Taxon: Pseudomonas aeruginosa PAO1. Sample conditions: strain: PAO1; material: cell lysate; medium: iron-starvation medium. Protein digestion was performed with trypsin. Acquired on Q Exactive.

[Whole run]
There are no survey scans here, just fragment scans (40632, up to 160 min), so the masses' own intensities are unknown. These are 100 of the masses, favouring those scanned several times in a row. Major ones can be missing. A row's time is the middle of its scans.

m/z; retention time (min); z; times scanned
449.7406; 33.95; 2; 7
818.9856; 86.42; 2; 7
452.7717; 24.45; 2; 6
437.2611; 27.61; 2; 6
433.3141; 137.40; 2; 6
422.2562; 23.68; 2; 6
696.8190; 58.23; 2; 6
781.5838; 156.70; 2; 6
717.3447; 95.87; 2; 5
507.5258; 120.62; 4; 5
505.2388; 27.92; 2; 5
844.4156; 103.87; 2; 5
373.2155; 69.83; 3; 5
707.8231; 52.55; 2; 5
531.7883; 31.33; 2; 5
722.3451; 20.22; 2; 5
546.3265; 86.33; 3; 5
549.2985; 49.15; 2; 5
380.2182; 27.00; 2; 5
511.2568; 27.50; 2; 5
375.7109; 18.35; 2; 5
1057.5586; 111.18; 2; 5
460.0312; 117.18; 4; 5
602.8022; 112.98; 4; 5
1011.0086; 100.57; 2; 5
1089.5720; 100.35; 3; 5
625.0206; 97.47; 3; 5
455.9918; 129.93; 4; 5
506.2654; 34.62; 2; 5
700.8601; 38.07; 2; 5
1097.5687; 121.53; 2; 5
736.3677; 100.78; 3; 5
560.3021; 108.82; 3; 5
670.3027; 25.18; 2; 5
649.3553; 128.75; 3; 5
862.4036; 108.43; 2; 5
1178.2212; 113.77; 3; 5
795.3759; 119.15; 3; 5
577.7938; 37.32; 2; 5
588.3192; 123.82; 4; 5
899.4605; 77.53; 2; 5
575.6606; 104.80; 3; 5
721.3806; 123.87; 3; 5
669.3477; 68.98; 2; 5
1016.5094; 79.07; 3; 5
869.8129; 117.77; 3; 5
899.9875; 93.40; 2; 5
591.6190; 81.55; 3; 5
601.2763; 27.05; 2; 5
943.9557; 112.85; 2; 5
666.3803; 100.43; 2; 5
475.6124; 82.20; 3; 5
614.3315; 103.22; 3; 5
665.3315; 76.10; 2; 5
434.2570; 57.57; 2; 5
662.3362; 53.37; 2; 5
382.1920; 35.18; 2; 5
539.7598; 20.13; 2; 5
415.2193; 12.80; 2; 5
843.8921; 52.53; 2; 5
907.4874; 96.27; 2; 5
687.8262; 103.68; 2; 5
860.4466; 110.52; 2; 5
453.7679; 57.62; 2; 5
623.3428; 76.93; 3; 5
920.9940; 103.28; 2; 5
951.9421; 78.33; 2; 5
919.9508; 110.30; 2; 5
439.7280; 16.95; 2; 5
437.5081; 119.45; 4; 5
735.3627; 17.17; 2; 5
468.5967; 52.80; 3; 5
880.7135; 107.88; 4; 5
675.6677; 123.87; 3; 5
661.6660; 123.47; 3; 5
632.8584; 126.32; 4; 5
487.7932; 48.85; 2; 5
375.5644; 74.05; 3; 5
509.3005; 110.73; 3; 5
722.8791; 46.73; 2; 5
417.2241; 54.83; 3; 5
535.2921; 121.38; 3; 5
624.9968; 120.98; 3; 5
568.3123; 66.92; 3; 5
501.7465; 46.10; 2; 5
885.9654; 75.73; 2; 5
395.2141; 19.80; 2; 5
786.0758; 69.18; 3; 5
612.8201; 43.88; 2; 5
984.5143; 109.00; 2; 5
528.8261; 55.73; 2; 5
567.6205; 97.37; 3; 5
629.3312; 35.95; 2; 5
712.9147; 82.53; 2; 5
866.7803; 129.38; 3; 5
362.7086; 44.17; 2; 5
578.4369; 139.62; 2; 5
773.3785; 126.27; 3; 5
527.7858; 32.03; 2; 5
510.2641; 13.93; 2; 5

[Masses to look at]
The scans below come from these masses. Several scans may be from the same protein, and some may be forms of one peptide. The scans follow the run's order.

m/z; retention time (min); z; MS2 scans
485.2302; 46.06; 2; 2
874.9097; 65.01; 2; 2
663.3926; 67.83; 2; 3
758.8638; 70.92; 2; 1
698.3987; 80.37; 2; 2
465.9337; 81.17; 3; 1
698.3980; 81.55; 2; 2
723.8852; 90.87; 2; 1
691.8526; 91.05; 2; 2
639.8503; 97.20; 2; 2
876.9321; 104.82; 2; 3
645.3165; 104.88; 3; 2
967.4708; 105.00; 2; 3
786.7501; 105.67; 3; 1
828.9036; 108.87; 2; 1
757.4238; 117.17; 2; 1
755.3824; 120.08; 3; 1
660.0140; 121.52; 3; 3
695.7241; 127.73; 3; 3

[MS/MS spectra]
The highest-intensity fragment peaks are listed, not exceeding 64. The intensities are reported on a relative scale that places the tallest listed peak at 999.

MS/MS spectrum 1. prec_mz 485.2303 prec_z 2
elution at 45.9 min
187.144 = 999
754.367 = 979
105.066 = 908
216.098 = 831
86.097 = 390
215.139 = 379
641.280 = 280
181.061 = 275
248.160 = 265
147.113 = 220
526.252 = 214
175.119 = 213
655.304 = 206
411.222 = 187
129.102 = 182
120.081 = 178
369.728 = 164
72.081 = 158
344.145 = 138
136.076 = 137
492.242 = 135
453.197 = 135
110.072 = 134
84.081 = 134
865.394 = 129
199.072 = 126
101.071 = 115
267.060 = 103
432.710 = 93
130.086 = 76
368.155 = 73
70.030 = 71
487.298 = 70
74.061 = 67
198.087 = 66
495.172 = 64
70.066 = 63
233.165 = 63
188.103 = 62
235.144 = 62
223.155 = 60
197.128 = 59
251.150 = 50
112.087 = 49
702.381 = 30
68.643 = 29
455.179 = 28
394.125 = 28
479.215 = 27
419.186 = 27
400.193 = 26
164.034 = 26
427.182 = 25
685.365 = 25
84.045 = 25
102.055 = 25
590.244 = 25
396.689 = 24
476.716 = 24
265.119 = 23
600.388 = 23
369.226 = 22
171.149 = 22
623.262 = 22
Best match: SQIDDYTK (near certain)
Protein: Aspartate--tRNA(Asp/Asn) ligase (aspS, Q51422)
Annotation:
immonium T	74.06
immonium Q-NH3	84.05
immonium K-NH3	84.08
immonium L/I	86.10
immonium Q	101.07
y1-H2O	129.10
y1-NH3	130.09
immonium Y	136.08
y1	147.11
a2	188.10
b2-H2O	198.09
b2-NH3	199.07
b2	216.10
y2	248.16
internal YT	265.12
internal IDD	344.15
internal DDY	394.13
y3	411.22
b4-NH3	427.18
y7-H2O²⁺	432.71
precursor-NH3²⁺	476.72
internal DDYT	495.17
y4	526.25
y5-H2O	623.26
y5	641.28
y6	754.37
y7-NH3	865.39

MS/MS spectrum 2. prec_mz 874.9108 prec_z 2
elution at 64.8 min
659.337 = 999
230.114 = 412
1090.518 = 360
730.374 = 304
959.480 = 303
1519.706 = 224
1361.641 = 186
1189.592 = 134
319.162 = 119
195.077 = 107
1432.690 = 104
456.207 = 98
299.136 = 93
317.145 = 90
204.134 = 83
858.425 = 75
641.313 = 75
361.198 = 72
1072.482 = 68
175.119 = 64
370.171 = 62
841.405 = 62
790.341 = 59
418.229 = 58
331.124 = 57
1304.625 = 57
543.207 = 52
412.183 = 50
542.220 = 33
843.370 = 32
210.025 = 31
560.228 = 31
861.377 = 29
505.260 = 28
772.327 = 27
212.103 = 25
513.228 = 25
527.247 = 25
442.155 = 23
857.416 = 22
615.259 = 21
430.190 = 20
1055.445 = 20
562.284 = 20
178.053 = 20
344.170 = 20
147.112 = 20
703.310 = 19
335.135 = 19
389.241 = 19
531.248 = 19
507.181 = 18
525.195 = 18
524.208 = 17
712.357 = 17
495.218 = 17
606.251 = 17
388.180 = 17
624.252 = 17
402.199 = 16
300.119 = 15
Best match: TQSAGDVMTQAPGSVDGK (near certain)
Protein: Aspartate--tRNA(Asp/Asn) ligase (aspS, Q51422)
Annotation:
y1	147.11
y2	204.13
b2-H2O	212.10
b2	230.11
b3-H2O	299.14
b3-NH3	300.12
b3	317.15
y3	319.16
internal SAGD	331.12
b4-H2O	370.17
b4	388.18
y4	418.23
internal PGSVD	456.21
y5	505.26
internal PGSVDG	513.23
b6-H2O	542.22
b6-NH3	543.21
b6	560.23
y6	562.28
y7	659.34
y8-H2O	712.36
y8	730.37
b8-H2O	772.33
b8	790.34
y9-NH3	841.41
y9	858.43
y10	959.48
b11-H2O	1072.48
y11	1090.52
y12	1189.59
y13	1304.63
y14	1361.64
y15	1432.69
y16	1519.71

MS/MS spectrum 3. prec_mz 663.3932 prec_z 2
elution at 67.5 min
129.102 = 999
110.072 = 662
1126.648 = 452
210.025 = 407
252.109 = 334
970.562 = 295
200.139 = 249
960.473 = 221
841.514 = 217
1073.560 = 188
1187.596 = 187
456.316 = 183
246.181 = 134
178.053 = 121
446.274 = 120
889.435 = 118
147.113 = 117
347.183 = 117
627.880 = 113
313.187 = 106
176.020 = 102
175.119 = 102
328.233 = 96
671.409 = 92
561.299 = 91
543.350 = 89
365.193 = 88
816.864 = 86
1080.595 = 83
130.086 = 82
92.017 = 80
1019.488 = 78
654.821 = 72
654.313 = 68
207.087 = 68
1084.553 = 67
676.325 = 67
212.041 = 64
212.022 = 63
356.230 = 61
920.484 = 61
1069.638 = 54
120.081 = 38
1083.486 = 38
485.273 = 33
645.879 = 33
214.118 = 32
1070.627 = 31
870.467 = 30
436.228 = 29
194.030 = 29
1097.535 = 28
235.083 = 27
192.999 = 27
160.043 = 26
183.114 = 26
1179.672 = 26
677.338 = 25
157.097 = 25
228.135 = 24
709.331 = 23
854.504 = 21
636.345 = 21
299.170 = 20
Best match: AKGVEGLQSPIVK (near certain)
Protein: Aspartate--tRNA(Asp/Asn) ligase (aspS, Q51422)
Annotation:
y1-H2O	129.10
y1-NH3	130.09
y1	147.11
b2-NH3	183.11
b2	200.14
y2	246.18
internal GLQ	299.17
a4	328.23
b4	356.23
y4	456.32
b5	485.27
y5	543.35
y12²⁺	627.88
y6	671.41
y8	841.51
b9	870.47
y9	970.56
y10	1069.64
b11	1080.60
y11	1126.65
b12	1179.67

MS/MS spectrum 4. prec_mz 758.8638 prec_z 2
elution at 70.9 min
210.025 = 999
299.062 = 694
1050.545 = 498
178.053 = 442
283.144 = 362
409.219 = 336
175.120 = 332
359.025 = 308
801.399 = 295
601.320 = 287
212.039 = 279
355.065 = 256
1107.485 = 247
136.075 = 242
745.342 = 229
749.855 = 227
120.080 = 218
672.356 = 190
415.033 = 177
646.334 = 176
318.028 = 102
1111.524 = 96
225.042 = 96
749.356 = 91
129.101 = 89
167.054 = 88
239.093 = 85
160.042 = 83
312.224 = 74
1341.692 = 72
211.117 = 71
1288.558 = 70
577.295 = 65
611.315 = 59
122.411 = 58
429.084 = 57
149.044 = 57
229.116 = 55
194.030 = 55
Best match: not identified

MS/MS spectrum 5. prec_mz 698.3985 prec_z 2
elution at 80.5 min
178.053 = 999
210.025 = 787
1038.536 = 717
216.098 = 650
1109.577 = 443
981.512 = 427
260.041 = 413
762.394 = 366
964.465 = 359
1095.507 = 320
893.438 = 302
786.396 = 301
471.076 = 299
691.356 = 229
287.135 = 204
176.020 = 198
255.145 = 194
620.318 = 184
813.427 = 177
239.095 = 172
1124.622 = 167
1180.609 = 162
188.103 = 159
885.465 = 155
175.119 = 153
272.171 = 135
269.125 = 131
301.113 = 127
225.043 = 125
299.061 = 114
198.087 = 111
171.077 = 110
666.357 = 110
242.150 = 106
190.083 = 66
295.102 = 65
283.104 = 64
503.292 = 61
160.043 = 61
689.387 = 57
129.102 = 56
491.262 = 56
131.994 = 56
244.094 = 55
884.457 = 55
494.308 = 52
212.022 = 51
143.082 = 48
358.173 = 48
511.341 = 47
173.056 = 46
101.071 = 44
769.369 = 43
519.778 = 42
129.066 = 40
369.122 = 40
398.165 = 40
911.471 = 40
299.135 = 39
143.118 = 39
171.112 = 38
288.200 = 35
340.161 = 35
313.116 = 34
Best match: VAALRVPGAASMPR (very likely)
Protein: Aspartate--tRNA(Asp/Asn) ligase (aspS, Q51422)
Annotation:
a2	143.12
b2	171.11
y1	175.12
b3	242.15
y2-NH3	255.15
y2	272.17
b5-NH3	494.31
b5	511.34
precursor-H2O²⁺	689.39
y8-NH3	769.37
y8	786.40
y9	885.47
b12	1124.62
Further peaks fit a co-eluting peptide: NTAAGPAFYQSIR (2+, m/z 698.35): b2 216.10, b3 287.14, b4 358.17, y4 503.29, y5 666.36, y6 813.43, y8 981.51, y9 1038.54, y10 1109.58, y11 1180.61

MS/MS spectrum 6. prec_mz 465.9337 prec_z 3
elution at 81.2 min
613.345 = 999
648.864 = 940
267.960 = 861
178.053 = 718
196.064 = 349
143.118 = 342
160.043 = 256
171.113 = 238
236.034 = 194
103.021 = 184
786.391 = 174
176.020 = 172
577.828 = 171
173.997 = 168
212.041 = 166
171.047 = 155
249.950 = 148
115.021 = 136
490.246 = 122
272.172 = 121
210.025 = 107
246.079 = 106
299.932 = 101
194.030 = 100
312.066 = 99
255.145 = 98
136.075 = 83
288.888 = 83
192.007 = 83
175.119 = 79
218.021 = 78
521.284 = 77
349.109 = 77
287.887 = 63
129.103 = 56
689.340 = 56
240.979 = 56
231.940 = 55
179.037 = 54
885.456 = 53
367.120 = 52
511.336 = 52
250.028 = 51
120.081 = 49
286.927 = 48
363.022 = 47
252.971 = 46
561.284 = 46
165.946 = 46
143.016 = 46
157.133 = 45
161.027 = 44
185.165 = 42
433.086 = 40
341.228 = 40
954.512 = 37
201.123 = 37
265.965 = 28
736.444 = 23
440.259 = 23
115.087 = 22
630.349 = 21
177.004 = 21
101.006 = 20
Same neutral mass as scan 5, at another charge. The peaks in common include scan 5's b2, b5, y1, y2, y8 and y9.
Best match: VAALRVPGAASMPR (near certain)
Protein: Aspartate--tRNA(Asp/Asn) ligase (aspS, Q51422)
Annotation:
a2	143.12
b2	171.11
y1	175.12
y2-NH3	255.15
y2	272.17
internal ALR	341.23
y4	490.25
b5	511.34
y10²⁺	521.28
y5	561.28
y11²⁺	577.83
y12²⁺	613.35
y13²⁺	648.86
y7	689.34
y8	786.39
y9	885.46

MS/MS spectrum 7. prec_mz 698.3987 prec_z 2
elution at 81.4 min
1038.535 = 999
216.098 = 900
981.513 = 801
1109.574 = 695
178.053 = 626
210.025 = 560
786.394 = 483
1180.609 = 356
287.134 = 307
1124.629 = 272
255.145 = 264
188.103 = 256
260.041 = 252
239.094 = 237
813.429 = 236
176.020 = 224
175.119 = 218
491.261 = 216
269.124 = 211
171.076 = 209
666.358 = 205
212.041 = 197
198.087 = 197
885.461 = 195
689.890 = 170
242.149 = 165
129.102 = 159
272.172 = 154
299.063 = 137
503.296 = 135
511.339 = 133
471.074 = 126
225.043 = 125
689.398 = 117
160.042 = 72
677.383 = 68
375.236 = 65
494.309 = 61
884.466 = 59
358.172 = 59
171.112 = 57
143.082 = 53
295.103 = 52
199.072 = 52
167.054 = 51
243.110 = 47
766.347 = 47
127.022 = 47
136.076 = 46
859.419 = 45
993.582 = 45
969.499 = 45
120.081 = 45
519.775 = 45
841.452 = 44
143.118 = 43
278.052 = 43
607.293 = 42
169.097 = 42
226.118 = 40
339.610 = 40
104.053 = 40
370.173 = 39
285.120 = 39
Same precursor as scan 5. The peaks in common include that scan's b2, b3, b5, b12, y1, y2, y8 and y9.
Best match: VAALRVPGAASMPR (near certain)
Protein: Aspartate--tRNA(Asp/Asn) ligase (aspS, Q51422)
Annotation:
immonium M	104.05
a2	143.12
b2	171.11
y1	175.12
internal PGA	226.12
b3	242.15
y2-NH3	255.15
y2	272.17
internal GAAS	287.13
b5-NH3	494.31
b5	511.34
precursor-H2O²⁺	689.40
precursor-NH3²⁺	689.89
y8	786.39
y9	885.46
b11	993.58
b12	1124.63

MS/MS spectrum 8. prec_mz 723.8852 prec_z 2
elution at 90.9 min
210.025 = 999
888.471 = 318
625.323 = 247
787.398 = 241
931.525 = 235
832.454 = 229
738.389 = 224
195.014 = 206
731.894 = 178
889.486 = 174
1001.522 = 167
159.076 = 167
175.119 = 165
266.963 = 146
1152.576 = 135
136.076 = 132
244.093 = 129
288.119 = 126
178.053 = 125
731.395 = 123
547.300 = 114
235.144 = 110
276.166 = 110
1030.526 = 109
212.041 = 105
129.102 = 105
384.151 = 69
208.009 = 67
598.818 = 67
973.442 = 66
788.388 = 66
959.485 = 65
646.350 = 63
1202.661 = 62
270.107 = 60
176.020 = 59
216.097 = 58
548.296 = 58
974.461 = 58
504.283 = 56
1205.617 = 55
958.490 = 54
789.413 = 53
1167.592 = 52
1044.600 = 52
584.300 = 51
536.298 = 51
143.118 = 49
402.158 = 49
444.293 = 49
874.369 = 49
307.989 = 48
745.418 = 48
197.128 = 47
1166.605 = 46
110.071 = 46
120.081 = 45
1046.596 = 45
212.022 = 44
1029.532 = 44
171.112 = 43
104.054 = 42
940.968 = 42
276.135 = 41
Best match: NEGTIVSVSDGIVR with an M+1 precursor (very likely)
Protein: ATP synthase subunit alpha (atpA, Q9HT18)
Annotation:
y1	175.12
a2	216.10
b2	244.09
b4-H2O	384.15
b4	402.16
y4	444.29
y6	646.35
y7	745.42
y8	832.45
y9	931.53
y10	1044.60
y12	1202.66
Further peaks fit a co-eluting peptide: TGEMATDPVVHAGLGLGEQER (3+, m/z 723.02): b2 159.08, b3 288.12, y7 788.39, y9 958.49, y10 1029.53

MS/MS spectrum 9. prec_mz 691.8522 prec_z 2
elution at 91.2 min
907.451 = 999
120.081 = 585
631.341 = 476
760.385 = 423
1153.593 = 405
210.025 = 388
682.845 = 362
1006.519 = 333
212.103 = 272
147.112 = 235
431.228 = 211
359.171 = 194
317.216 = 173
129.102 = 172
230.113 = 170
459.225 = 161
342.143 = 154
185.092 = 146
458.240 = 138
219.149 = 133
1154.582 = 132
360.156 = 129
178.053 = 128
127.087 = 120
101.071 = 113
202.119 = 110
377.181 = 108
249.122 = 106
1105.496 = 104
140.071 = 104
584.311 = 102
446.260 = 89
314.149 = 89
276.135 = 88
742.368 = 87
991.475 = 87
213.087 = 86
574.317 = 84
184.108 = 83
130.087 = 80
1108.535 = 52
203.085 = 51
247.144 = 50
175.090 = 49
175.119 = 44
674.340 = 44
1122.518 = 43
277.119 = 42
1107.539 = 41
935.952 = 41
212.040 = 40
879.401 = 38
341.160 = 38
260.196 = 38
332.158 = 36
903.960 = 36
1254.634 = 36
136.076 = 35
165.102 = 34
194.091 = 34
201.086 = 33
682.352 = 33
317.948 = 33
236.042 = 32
Best match: QTFVFEGGAEGIK (near certain)
Protein: Secreted protein (PA2464, Q9I118)
Annotation:
a1	101.07
immonium F	120.08
y1-H2O	129.10
y1-NH3	130.09
y1	147.11
internal AE	201.09
a2	202.12
b2-H2O	212.10
b2-NH3	213.09
internal FV-CO	219.15
b2	230.11
internal FV	247.14
internal TF	249.12
y2	260.20
internal FE	277.12
y3	317.22
b3-H2O	359.17
b3-NH3	360.16
b3	377.18
y4	446.26
b4-H2O	458.24
b4-NH3	459.23
y6	574.32
y7	631.34
precursor-H2O²⁺	682.85
y8-H2O	742.37
y8	760.39
y9	907.45
y10	1006.52
b11-H2O	1105.50
y11	1153.59
y12	1254.63

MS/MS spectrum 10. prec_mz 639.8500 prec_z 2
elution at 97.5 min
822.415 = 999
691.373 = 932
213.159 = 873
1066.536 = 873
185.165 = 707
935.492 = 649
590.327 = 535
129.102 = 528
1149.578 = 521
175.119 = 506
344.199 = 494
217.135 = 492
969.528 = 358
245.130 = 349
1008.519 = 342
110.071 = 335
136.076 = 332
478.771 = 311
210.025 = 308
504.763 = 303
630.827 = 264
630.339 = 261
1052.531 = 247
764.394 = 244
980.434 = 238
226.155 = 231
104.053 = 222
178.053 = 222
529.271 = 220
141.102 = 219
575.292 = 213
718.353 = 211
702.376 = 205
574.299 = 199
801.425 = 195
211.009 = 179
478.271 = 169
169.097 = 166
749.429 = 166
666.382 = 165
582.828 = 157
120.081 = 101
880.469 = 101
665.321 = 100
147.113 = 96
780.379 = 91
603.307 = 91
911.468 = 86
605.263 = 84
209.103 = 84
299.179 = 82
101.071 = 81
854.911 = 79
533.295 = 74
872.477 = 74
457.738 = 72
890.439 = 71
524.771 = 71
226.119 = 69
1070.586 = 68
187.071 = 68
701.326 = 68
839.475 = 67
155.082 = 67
Best match: LVMLMTGASSIR (near certain)
Protein: Aspartate--tRNA(Asp/Asn) ligase (aspS, Q51422)
Annotation:
immonium M	104.05
y1	175.12
a2	185.17
b2	213.16
internal ML-CO	217.14
internal ML	245.13
b3	344.20
y10-H2O²⁺	524.77
y5	533.30
y11-H2O²⁺	574.30
y6	590.33
y7	691.37
y8	822.42
y9	935.49
y10	1066.54

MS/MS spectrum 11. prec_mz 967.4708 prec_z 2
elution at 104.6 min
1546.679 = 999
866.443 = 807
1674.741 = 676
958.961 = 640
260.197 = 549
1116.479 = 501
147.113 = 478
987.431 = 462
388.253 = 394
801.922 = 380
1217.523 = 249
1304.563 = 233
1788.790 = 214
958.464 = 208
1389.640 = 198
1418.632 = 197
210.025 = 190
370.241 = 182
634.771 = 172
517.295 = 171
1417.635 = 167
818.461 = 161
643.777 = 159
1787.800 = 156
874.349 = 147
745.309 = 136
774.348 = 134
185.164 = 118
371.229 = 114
Best match: SDEERQEIETSLEQLK (near certain)
Protein: YecA family protein (PA1440, Q9I3Q7)
Annotation:
y1	147.11
y2	260.20
y3-NH3	371.23
y3	388.25
y4	517.30
b11-H2O²⁺	643.78
b6	745.31
y13²⁺	801.92
y7	818.46
y14²⁺	866.44
b7	874.35
precursor-H2O²⁺	958.46
precursor-NH3²⁺	958.96
b8	987.43
b9	1116.48
b10	1217.52
b11	1304.56
a12	1389.64
b12	1417.64
b12 isotope	1418.63
b13	1546.68
b14	1674.74
b15	1787.80
b15 isotope	1788.79

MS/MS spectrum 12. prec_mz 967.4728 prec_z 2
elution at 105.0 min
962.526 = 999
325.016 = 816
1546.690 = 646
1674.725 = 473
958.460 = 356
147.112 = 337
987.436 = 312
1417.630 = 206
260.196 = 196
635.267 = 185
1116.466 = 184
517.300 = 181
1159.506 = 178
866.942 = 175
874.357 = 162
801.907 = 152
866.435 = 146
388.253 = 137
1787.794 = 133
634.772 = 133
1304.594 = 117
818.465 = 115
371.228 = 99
Same precursor as scan 11 and at about the same time. The peaks in common include that scan's b15, y1, y2, y3, y4, y7, y13²⁺ and y14²⁺.
Best match: SDEERQEIETSLEQLK (near certain)
Protein: YecA family protein (PA1440, Q9I3Q7)
Annotation:
y1	147.11
y2	260.20
y3-NH3	371.23
y3	388.25
y4	517.30
y13²⁺	801.91
y7	818.47
y14²⁺	866.44
y14²⁺ isotope	866.94
b7	874.36
precursor-H2O²⁺	958.46
b8	987.44
b9	1116.47
b12	1417.63
b13	1546.69
b14	1674.73
b15	1787.79

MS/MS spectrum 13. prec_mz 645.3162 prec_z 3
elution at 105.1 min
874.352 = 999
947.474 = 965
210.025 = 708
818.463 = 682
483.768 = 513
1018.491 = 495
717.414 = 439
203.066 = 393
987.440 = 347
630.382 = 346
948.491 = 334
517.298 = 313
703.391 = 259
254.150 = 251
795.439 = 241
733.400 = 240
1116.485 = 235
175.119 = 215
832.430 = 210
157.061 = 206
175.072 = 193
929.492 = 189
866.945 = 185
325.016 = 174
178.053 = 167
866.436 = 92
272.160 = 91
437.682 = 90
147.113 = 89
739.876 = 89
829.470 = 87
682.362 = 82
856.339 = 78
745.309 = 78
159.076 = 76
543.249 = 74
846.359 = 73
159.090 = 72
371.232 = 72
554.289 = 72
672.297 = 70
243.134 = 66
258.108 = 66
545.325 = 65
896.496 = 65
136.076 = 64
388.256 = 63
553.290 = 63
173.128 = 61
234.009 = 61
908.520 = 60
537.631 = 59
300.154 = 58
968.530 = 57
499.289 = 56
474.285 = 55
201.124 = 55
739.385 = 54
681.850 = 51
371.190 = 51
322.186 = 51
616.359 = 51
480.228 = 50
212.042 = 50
The same neutral mass as scan 11, in a different charge state and at about the same time. Shared peaks include that scan's b7, b8, b9, y1, y3, y4, y7 and y14²⁺.
Best match: SDEERQEIETSLEQLK (near certain)
Protein: YecA family protein (PA1440, Q9I3Q7)
Annotation:
y1	147.11
a2	175.07
b2	203.07
internal QEI	371.19
y3-NH3	371.23
y3	388.26
b7²⁺	437.68
y4-H2O	499.29
y4	517.30
internal EERQ	543.25
y5	630.38
y6	717.41
b6	745.31
y7	818.46
a7	846.36
b7-H2O	856.34
y14²⁺	866.44
y14²⁺ isotope	866.95
b7	874.35
y8-H2O	929.49
b8	987.44
b9	1116.49

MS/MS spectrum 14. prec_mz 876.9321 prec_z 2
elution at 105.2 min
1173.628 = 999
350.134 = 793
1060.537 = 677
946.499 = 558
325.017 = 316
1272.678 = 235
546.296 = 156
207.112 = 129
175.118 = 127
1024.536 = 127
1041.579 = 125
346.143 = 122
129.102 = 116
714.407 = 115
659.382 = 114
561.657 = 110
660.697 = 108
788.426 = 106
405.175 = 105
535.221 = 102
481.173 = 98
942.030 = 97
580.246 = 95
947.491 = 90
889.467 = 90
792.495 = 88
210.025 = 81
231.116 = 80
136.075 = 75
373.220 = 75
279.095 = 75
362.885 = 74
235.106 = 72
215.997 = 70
Best match: AYDMVLNGTELGGGSIR (near certain)
Protein: Aspartate--tRNA(Asp/Asn) ligase (aspS, Q51422)
Annotation:
immonium Y	136.08
y1	175.12
a2	207.11
internal MV	231.12
b2	235.11
internal YD	279.10
internal DMV	346.14
b3	350.13
b4	481.17
y6	546.30
b5	580.25
y7	659.38
y8	788.43
y9	889.47
y10	946.50
y11	1060.54
y12	1173.63
y13	1272.68

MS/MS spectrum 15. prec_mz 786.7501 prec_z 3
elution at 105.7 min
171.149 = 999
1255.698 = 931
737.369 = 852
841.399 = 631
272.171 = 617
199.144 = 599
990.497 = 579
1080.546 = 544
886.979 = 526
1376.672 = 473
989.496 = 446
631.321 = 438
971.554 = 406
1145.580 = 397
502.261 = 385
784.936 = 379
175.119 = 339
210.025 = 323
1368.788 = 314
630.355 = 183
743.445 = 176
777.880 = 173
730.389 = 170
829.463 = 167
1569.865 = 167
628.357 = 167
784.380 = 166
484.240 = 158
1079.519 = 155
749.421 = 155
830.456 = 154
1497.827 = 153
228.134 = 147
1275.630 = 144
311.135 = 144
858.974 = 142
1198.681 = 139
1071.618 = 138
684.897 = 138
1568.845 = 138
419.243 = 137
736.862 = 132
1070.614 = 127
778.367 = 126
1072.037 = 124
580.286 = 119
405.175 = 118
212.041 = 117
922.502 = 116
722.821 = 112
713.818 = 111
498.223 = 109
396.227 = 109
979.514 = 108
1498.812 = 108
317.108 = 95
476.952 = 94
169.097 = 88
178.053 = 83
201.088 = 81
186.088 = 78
Best match: VVSDNAGFAEIGQVEVLKTEPR (near certain)
Protein: Secreted protein (PA2464, Q9I118)
Annotation:
a2	171.15
y1	175.12
internal NA	186.09
b2	199.14
internal AE	201.09
internal QV	228.13
y2	272.17
internal SDN	317.11
internal GFAE	405.18
b5-NH3	498.22
y4	502.26
y11²⁺	628.36
y5	630.36
y12²⁺	684.90
y6	743.45
y13²⁺	749.42
y14²⁺	784.94
y16²⁺	886.98
y17²⁺	922.50
y8	971.55
b19²⁺	979.51
y9	1070.61
y9 isotope	1071.62
y20-NH3²⁺	1072.04
y20²⁺	1080.55
y10	1198.68
y11	1255.70
y12	1368.79
y13	1497.83
y14	1568.85

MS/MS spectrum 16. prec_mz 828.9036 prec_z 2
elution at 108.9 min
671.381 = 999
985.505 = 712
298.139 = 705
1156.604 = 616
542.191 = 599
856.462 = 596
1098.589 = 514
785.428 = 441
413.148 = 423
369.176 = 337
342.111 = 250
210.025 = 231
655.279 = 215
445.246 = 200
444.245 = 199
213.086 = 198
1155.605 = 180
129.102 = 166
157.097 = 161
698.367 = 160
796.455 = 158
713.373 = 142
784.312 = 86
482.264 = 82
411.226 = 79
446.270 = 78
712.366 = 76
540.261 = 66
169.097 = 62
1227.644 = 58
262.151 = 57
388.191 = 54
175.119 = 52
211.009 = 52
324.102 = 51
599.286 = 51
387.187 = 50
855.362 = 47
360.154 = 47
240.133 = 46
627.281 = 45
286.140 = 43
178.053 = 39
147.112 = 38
Best match: C(+57.02)TPAELEANPGAALSR (near certain)
Protein: Aspartate--tRNA(Asp/Asn) ligase (aspS, Q51422)
Annotation:
y1	175.12
y2	262.15
internal PAE	298.14
internal PAEL	411.23
y4	446.27
y7	671.38
y14²⁺	698.37
y8	785.43
y9	856.46
y10	985.51
y11	1098.59
y12	1227.64
Further peaks fit a co-eluting peptide: GVETIPFDPAALPAEK (2+, m/z 827.94): y1 147.11, b2 157.10, b3 286.14, b4 387.19, y4 444.25, y8 796.46, y11 1155.61

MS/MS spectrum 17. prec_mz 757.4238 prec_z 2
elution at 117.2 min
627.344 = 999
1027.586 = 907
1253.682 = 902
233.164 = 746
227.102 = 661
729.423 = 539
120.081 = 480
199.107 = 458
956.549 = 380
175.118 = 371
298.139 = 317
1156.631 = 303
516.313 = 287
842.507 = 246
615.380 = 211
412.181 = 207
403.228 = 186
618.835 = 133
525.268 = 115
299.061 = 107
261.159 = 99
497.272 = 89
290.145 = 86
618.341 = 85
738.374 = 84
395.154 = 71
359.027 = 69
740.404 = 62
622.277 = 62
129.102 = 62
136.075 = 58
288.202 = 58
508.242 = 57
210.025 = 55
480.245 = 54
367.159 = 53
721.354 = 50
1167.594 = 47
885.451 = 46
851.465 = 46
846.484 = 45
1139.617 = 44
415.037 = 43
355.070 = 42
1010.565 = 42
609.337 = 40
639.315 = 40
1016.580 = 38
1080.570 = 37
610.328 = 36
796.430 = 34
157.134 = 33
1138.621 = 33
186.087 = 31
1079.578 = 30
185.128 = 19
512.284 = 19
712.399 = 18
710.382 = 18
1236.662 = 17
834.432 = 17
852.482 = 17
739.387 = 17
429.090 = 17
Best match: FIPEANLNVILDR (near certain)
Protein: Aspartate--tRNA(Asp/Asn) ligase (aspS, Q51422)
Annotation:
immonium F	120.08
y1	175.12
internal AN	186.09
internal PE-CO	199.11
internal PE	227.10
a2	233.16
b2	261.16
y2	290.15
internal PEA	298.14
y3	403.23
internal PEAN	412.18
y4	516.31
internal PEANL	525.27
y5	615.38
y11-H2O²⁺	618.34
y11-NH3²⁺	618.84
y11²⁺	627.34
y6-NH3	712.40
y6	729.42
y7	842.51
y8	956.55
y9-NH3	1010.57
y9	1027.59
y10-H2O	1138.62
y10-H2O isotope	1139.62
y10	1156.63
y11-NH3	1236.66
y11	1253.68

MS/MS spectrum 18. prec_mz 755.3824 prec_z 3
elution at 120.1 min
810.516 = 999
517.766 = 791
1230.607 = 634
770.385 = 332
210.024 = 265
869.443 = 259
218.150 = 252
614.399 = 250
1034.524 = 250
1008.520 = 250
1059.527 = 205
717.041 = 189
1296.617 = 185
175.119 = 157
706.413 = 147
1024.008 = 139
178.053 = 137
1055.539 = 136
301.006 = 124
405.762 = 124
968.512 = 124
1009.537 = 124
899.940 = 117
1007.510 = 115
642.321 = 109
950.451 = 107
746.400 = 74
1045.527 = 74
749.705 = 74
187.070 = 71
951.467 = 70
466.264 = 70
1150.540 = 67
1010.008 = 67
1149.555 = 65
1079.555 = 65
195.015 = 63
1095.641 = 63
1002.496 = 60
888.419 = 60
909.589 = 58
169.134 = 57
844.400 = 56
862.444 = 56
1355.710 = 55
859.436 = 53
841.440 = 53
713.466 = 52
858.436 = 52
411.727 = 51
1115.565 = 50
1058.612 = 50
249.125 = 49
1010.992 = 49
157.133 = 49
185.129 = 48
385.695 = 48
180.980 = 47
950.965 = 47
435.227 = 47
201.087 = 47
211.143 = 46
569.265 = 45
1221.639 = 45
Best match: DREGLAQVVFDPDRAETFAK (near certain)
Protein: Aspartate--tRNA(Asp/Asn) ligase (aspS, Q51422)
Annotation:
internal LA-CO	157.13
internal LA	185.13
internal EG	187.07
internal AE	201.09
y2	218.15
internal TF	249.13
b7²⁺	385.70
y7²⁺	411.73
b8²⁺	435.23
y4	466.26
y9²⁺	517.77
internal PDRAE	569.27
b6	642.32
y19³⁺	717.04
precursor-NH3³⁺	749.71
b7	770.39
b8	869.44
b16²⁺	899.94
b17²⁺	950.45
b9	968.51
b18²⁺	1024.01
y9	1034.52
b19²⁺	1059.53
b10	1115.57
y10	1149.56
b11	1230.61
y11	1296.62

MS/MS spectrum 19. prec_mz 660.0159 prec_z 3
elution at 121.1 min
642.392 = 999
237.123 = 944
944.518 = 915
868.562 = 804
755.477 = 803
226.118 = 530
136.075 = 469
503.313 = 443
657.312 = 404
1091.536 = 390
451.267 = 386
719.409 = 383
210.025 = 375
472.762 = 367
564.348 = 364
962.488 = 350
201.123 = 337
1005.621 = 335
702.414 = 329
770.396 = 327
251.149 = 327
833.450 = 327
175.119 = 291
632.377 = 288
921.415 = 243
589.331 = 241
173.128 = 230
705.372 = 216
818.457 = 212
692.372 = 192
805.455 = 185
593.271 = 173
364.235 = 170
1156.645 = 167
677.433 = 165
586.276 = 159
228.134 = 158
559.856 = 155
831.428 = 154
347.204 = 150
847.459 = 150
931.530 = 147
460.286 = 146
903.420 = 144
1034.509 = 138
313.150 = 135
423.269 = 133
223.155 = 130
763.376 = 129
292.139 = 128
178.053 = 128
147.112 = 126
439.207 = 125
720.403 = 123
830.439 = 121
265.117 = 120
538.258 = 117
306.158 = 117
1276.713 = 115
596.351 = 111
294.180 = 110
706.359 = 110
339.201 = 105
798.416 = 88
Best match: TYPGHFFALPQSPQLFK (near certain)
Protein: Aspartate--tRNA(Asp/Asn) ligase (aspS, Q51422)
Annotation:
immonium Y	136.08
y1	147.11
a2	237.12
b2	265.12
internal PGH	292.14
y2	294.18
internal PQS	313.15
internal LPQ	339.20
internal PGHF	439.21
y8²⁺	472.76
internal PQSPQ	538.26
internal PGHFF	586.28
y5	632.38
internal PGHFFA	657.31
y6	719.41
y7-NH3	830.44
y7	847.46
b8-H2O	903.42
b8	921.42
y8	944.52
b9	1034.51

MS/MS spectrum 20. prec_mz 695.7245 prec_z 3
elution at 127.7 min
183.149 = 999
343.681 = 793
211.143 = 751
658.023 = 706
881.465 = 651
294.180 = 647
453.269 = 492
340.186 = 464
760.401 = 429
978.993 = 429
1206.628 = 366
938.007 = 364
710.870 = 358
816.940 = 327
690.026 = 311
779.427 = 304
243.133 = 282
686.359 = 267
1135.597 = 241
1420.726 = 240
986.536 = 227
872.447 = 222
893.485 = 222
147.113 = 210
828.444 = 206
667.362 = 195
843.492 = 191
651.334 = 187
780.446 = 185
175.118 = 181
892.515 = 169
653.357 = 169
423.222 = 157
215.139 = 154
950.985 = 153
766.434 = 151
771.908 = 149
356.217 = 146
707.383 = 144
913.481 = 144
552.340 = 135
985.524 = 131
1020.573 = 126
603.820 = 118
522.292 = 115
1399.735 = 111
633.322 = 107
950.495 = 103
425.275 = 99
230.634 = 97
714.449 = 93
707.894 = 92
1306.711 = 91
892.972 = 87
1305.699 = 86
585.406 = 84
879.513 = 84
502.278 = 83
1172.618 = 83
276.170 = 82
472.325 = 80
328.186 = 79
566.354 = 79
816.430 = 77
Best match: IPLELVDVADQLKEVEFK (near certain)
Protein: Aspartate--tRNA(Asp/Asn) ligase (aspS, Q51422)
Annotation:
y1	147.11
a2	183.15
b2	211.14
internal LE-CO	215.14
internal LE	243.13
y2-H2O	276.17
y2	294.18
internal LVD	328.19
internal PLE	340.19
internal LEL	356.22
y3	423.22
a4	425.28
b4	453.27
y8-NH3²⁺	502.28
y4	522.29
internal PLELV	552.34
b5	566.35
y10²⁺	603.82
y5-H2O	633.32
y5	651.33
y11²⁺	653.36
y17³⁺	658.02
internal PLELVD	667.36
y12²⁺	710.87
y13²⁺	760.40
y6	779.43
b7	780.45
y14²⁺	816.94
b8	879.51
y15²⁺	881.47
y7	892.52
y16²⁺	938.01
y17²⁺	986.54
y8	1020.57
y9	1135.60
y10	1206.63
y11	1305.70
b12	1306.71
y12	1420.73

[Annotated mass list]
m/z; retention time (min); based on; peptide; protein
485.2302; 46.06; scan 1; SQIDDYTK; aspS
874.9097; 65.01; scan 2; TQSAGDVMTQAPGSVDGK; aspS
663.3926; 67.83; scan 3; AKGVEGLQSPIVK; aspS
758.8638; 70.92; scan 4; unlabelled; -
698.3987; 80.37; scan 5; VAALRVPGAASMPR; aspS
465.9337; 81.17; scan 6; VAALRVPGAASMPR; aspS
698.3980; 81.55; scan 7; VAALRVPGAASMPR; aspS
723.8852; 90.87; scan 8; NEGTIVSVSDGIVR with an M+1 precursor; atpA
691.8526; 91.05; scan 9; QTFVFEGGAEGIK; Secreted protein (Q9I118)
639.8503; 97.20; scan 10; LVMLMTGASSIR; aspS
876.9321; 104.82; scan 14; AYDMVLNGTELGGGSIR; aspS
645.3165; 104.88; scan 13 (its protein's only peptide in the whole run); SDEERQEIETSLEQLK; YecA family protein (Q9I3Q7) (rests on one peptide)
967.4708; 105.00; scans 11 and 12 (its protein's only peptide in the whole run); SDEERQEIETSLEQLK; YecA family protein (Q9I3Q7) (rests on one peptide)
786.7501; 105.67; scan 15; VVSDNAGFAEIGQVEVLKTEPR; Secreted protein (Q9I118)
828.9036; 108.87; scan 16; C(+57.02)TPAELEANPGAALSR; aspS
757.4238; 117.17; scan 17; FIPEANLNVILDR; aspS
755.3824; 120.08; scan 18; DREGLAQVVFDPDRAETFAK; aspS
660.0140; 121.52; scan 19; TYPGHFFALPQSPQLFK; aspS
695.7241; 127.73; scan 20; IPLELVDVADQLKEVEFK; aspS

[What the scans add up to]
- Scans 1, 2, 3, 5, 6, 7, 10, 14, 16, 17, 18, 19 and 20: 11 peptides of Aspartate--tRNA(Asp/Asn) ligase (aspS, Q51422). These scans cover residues 41-60, 185-201, 291-308, 321-342, 361-386, 458-490, 539-550 and 558-575 of its 591 residues.
- Scans 9 and 15: 2 peptides of Secreted protein (PA2464, Q9I118). These scans cover residues 69-90 and 150-162 of its 174 residues.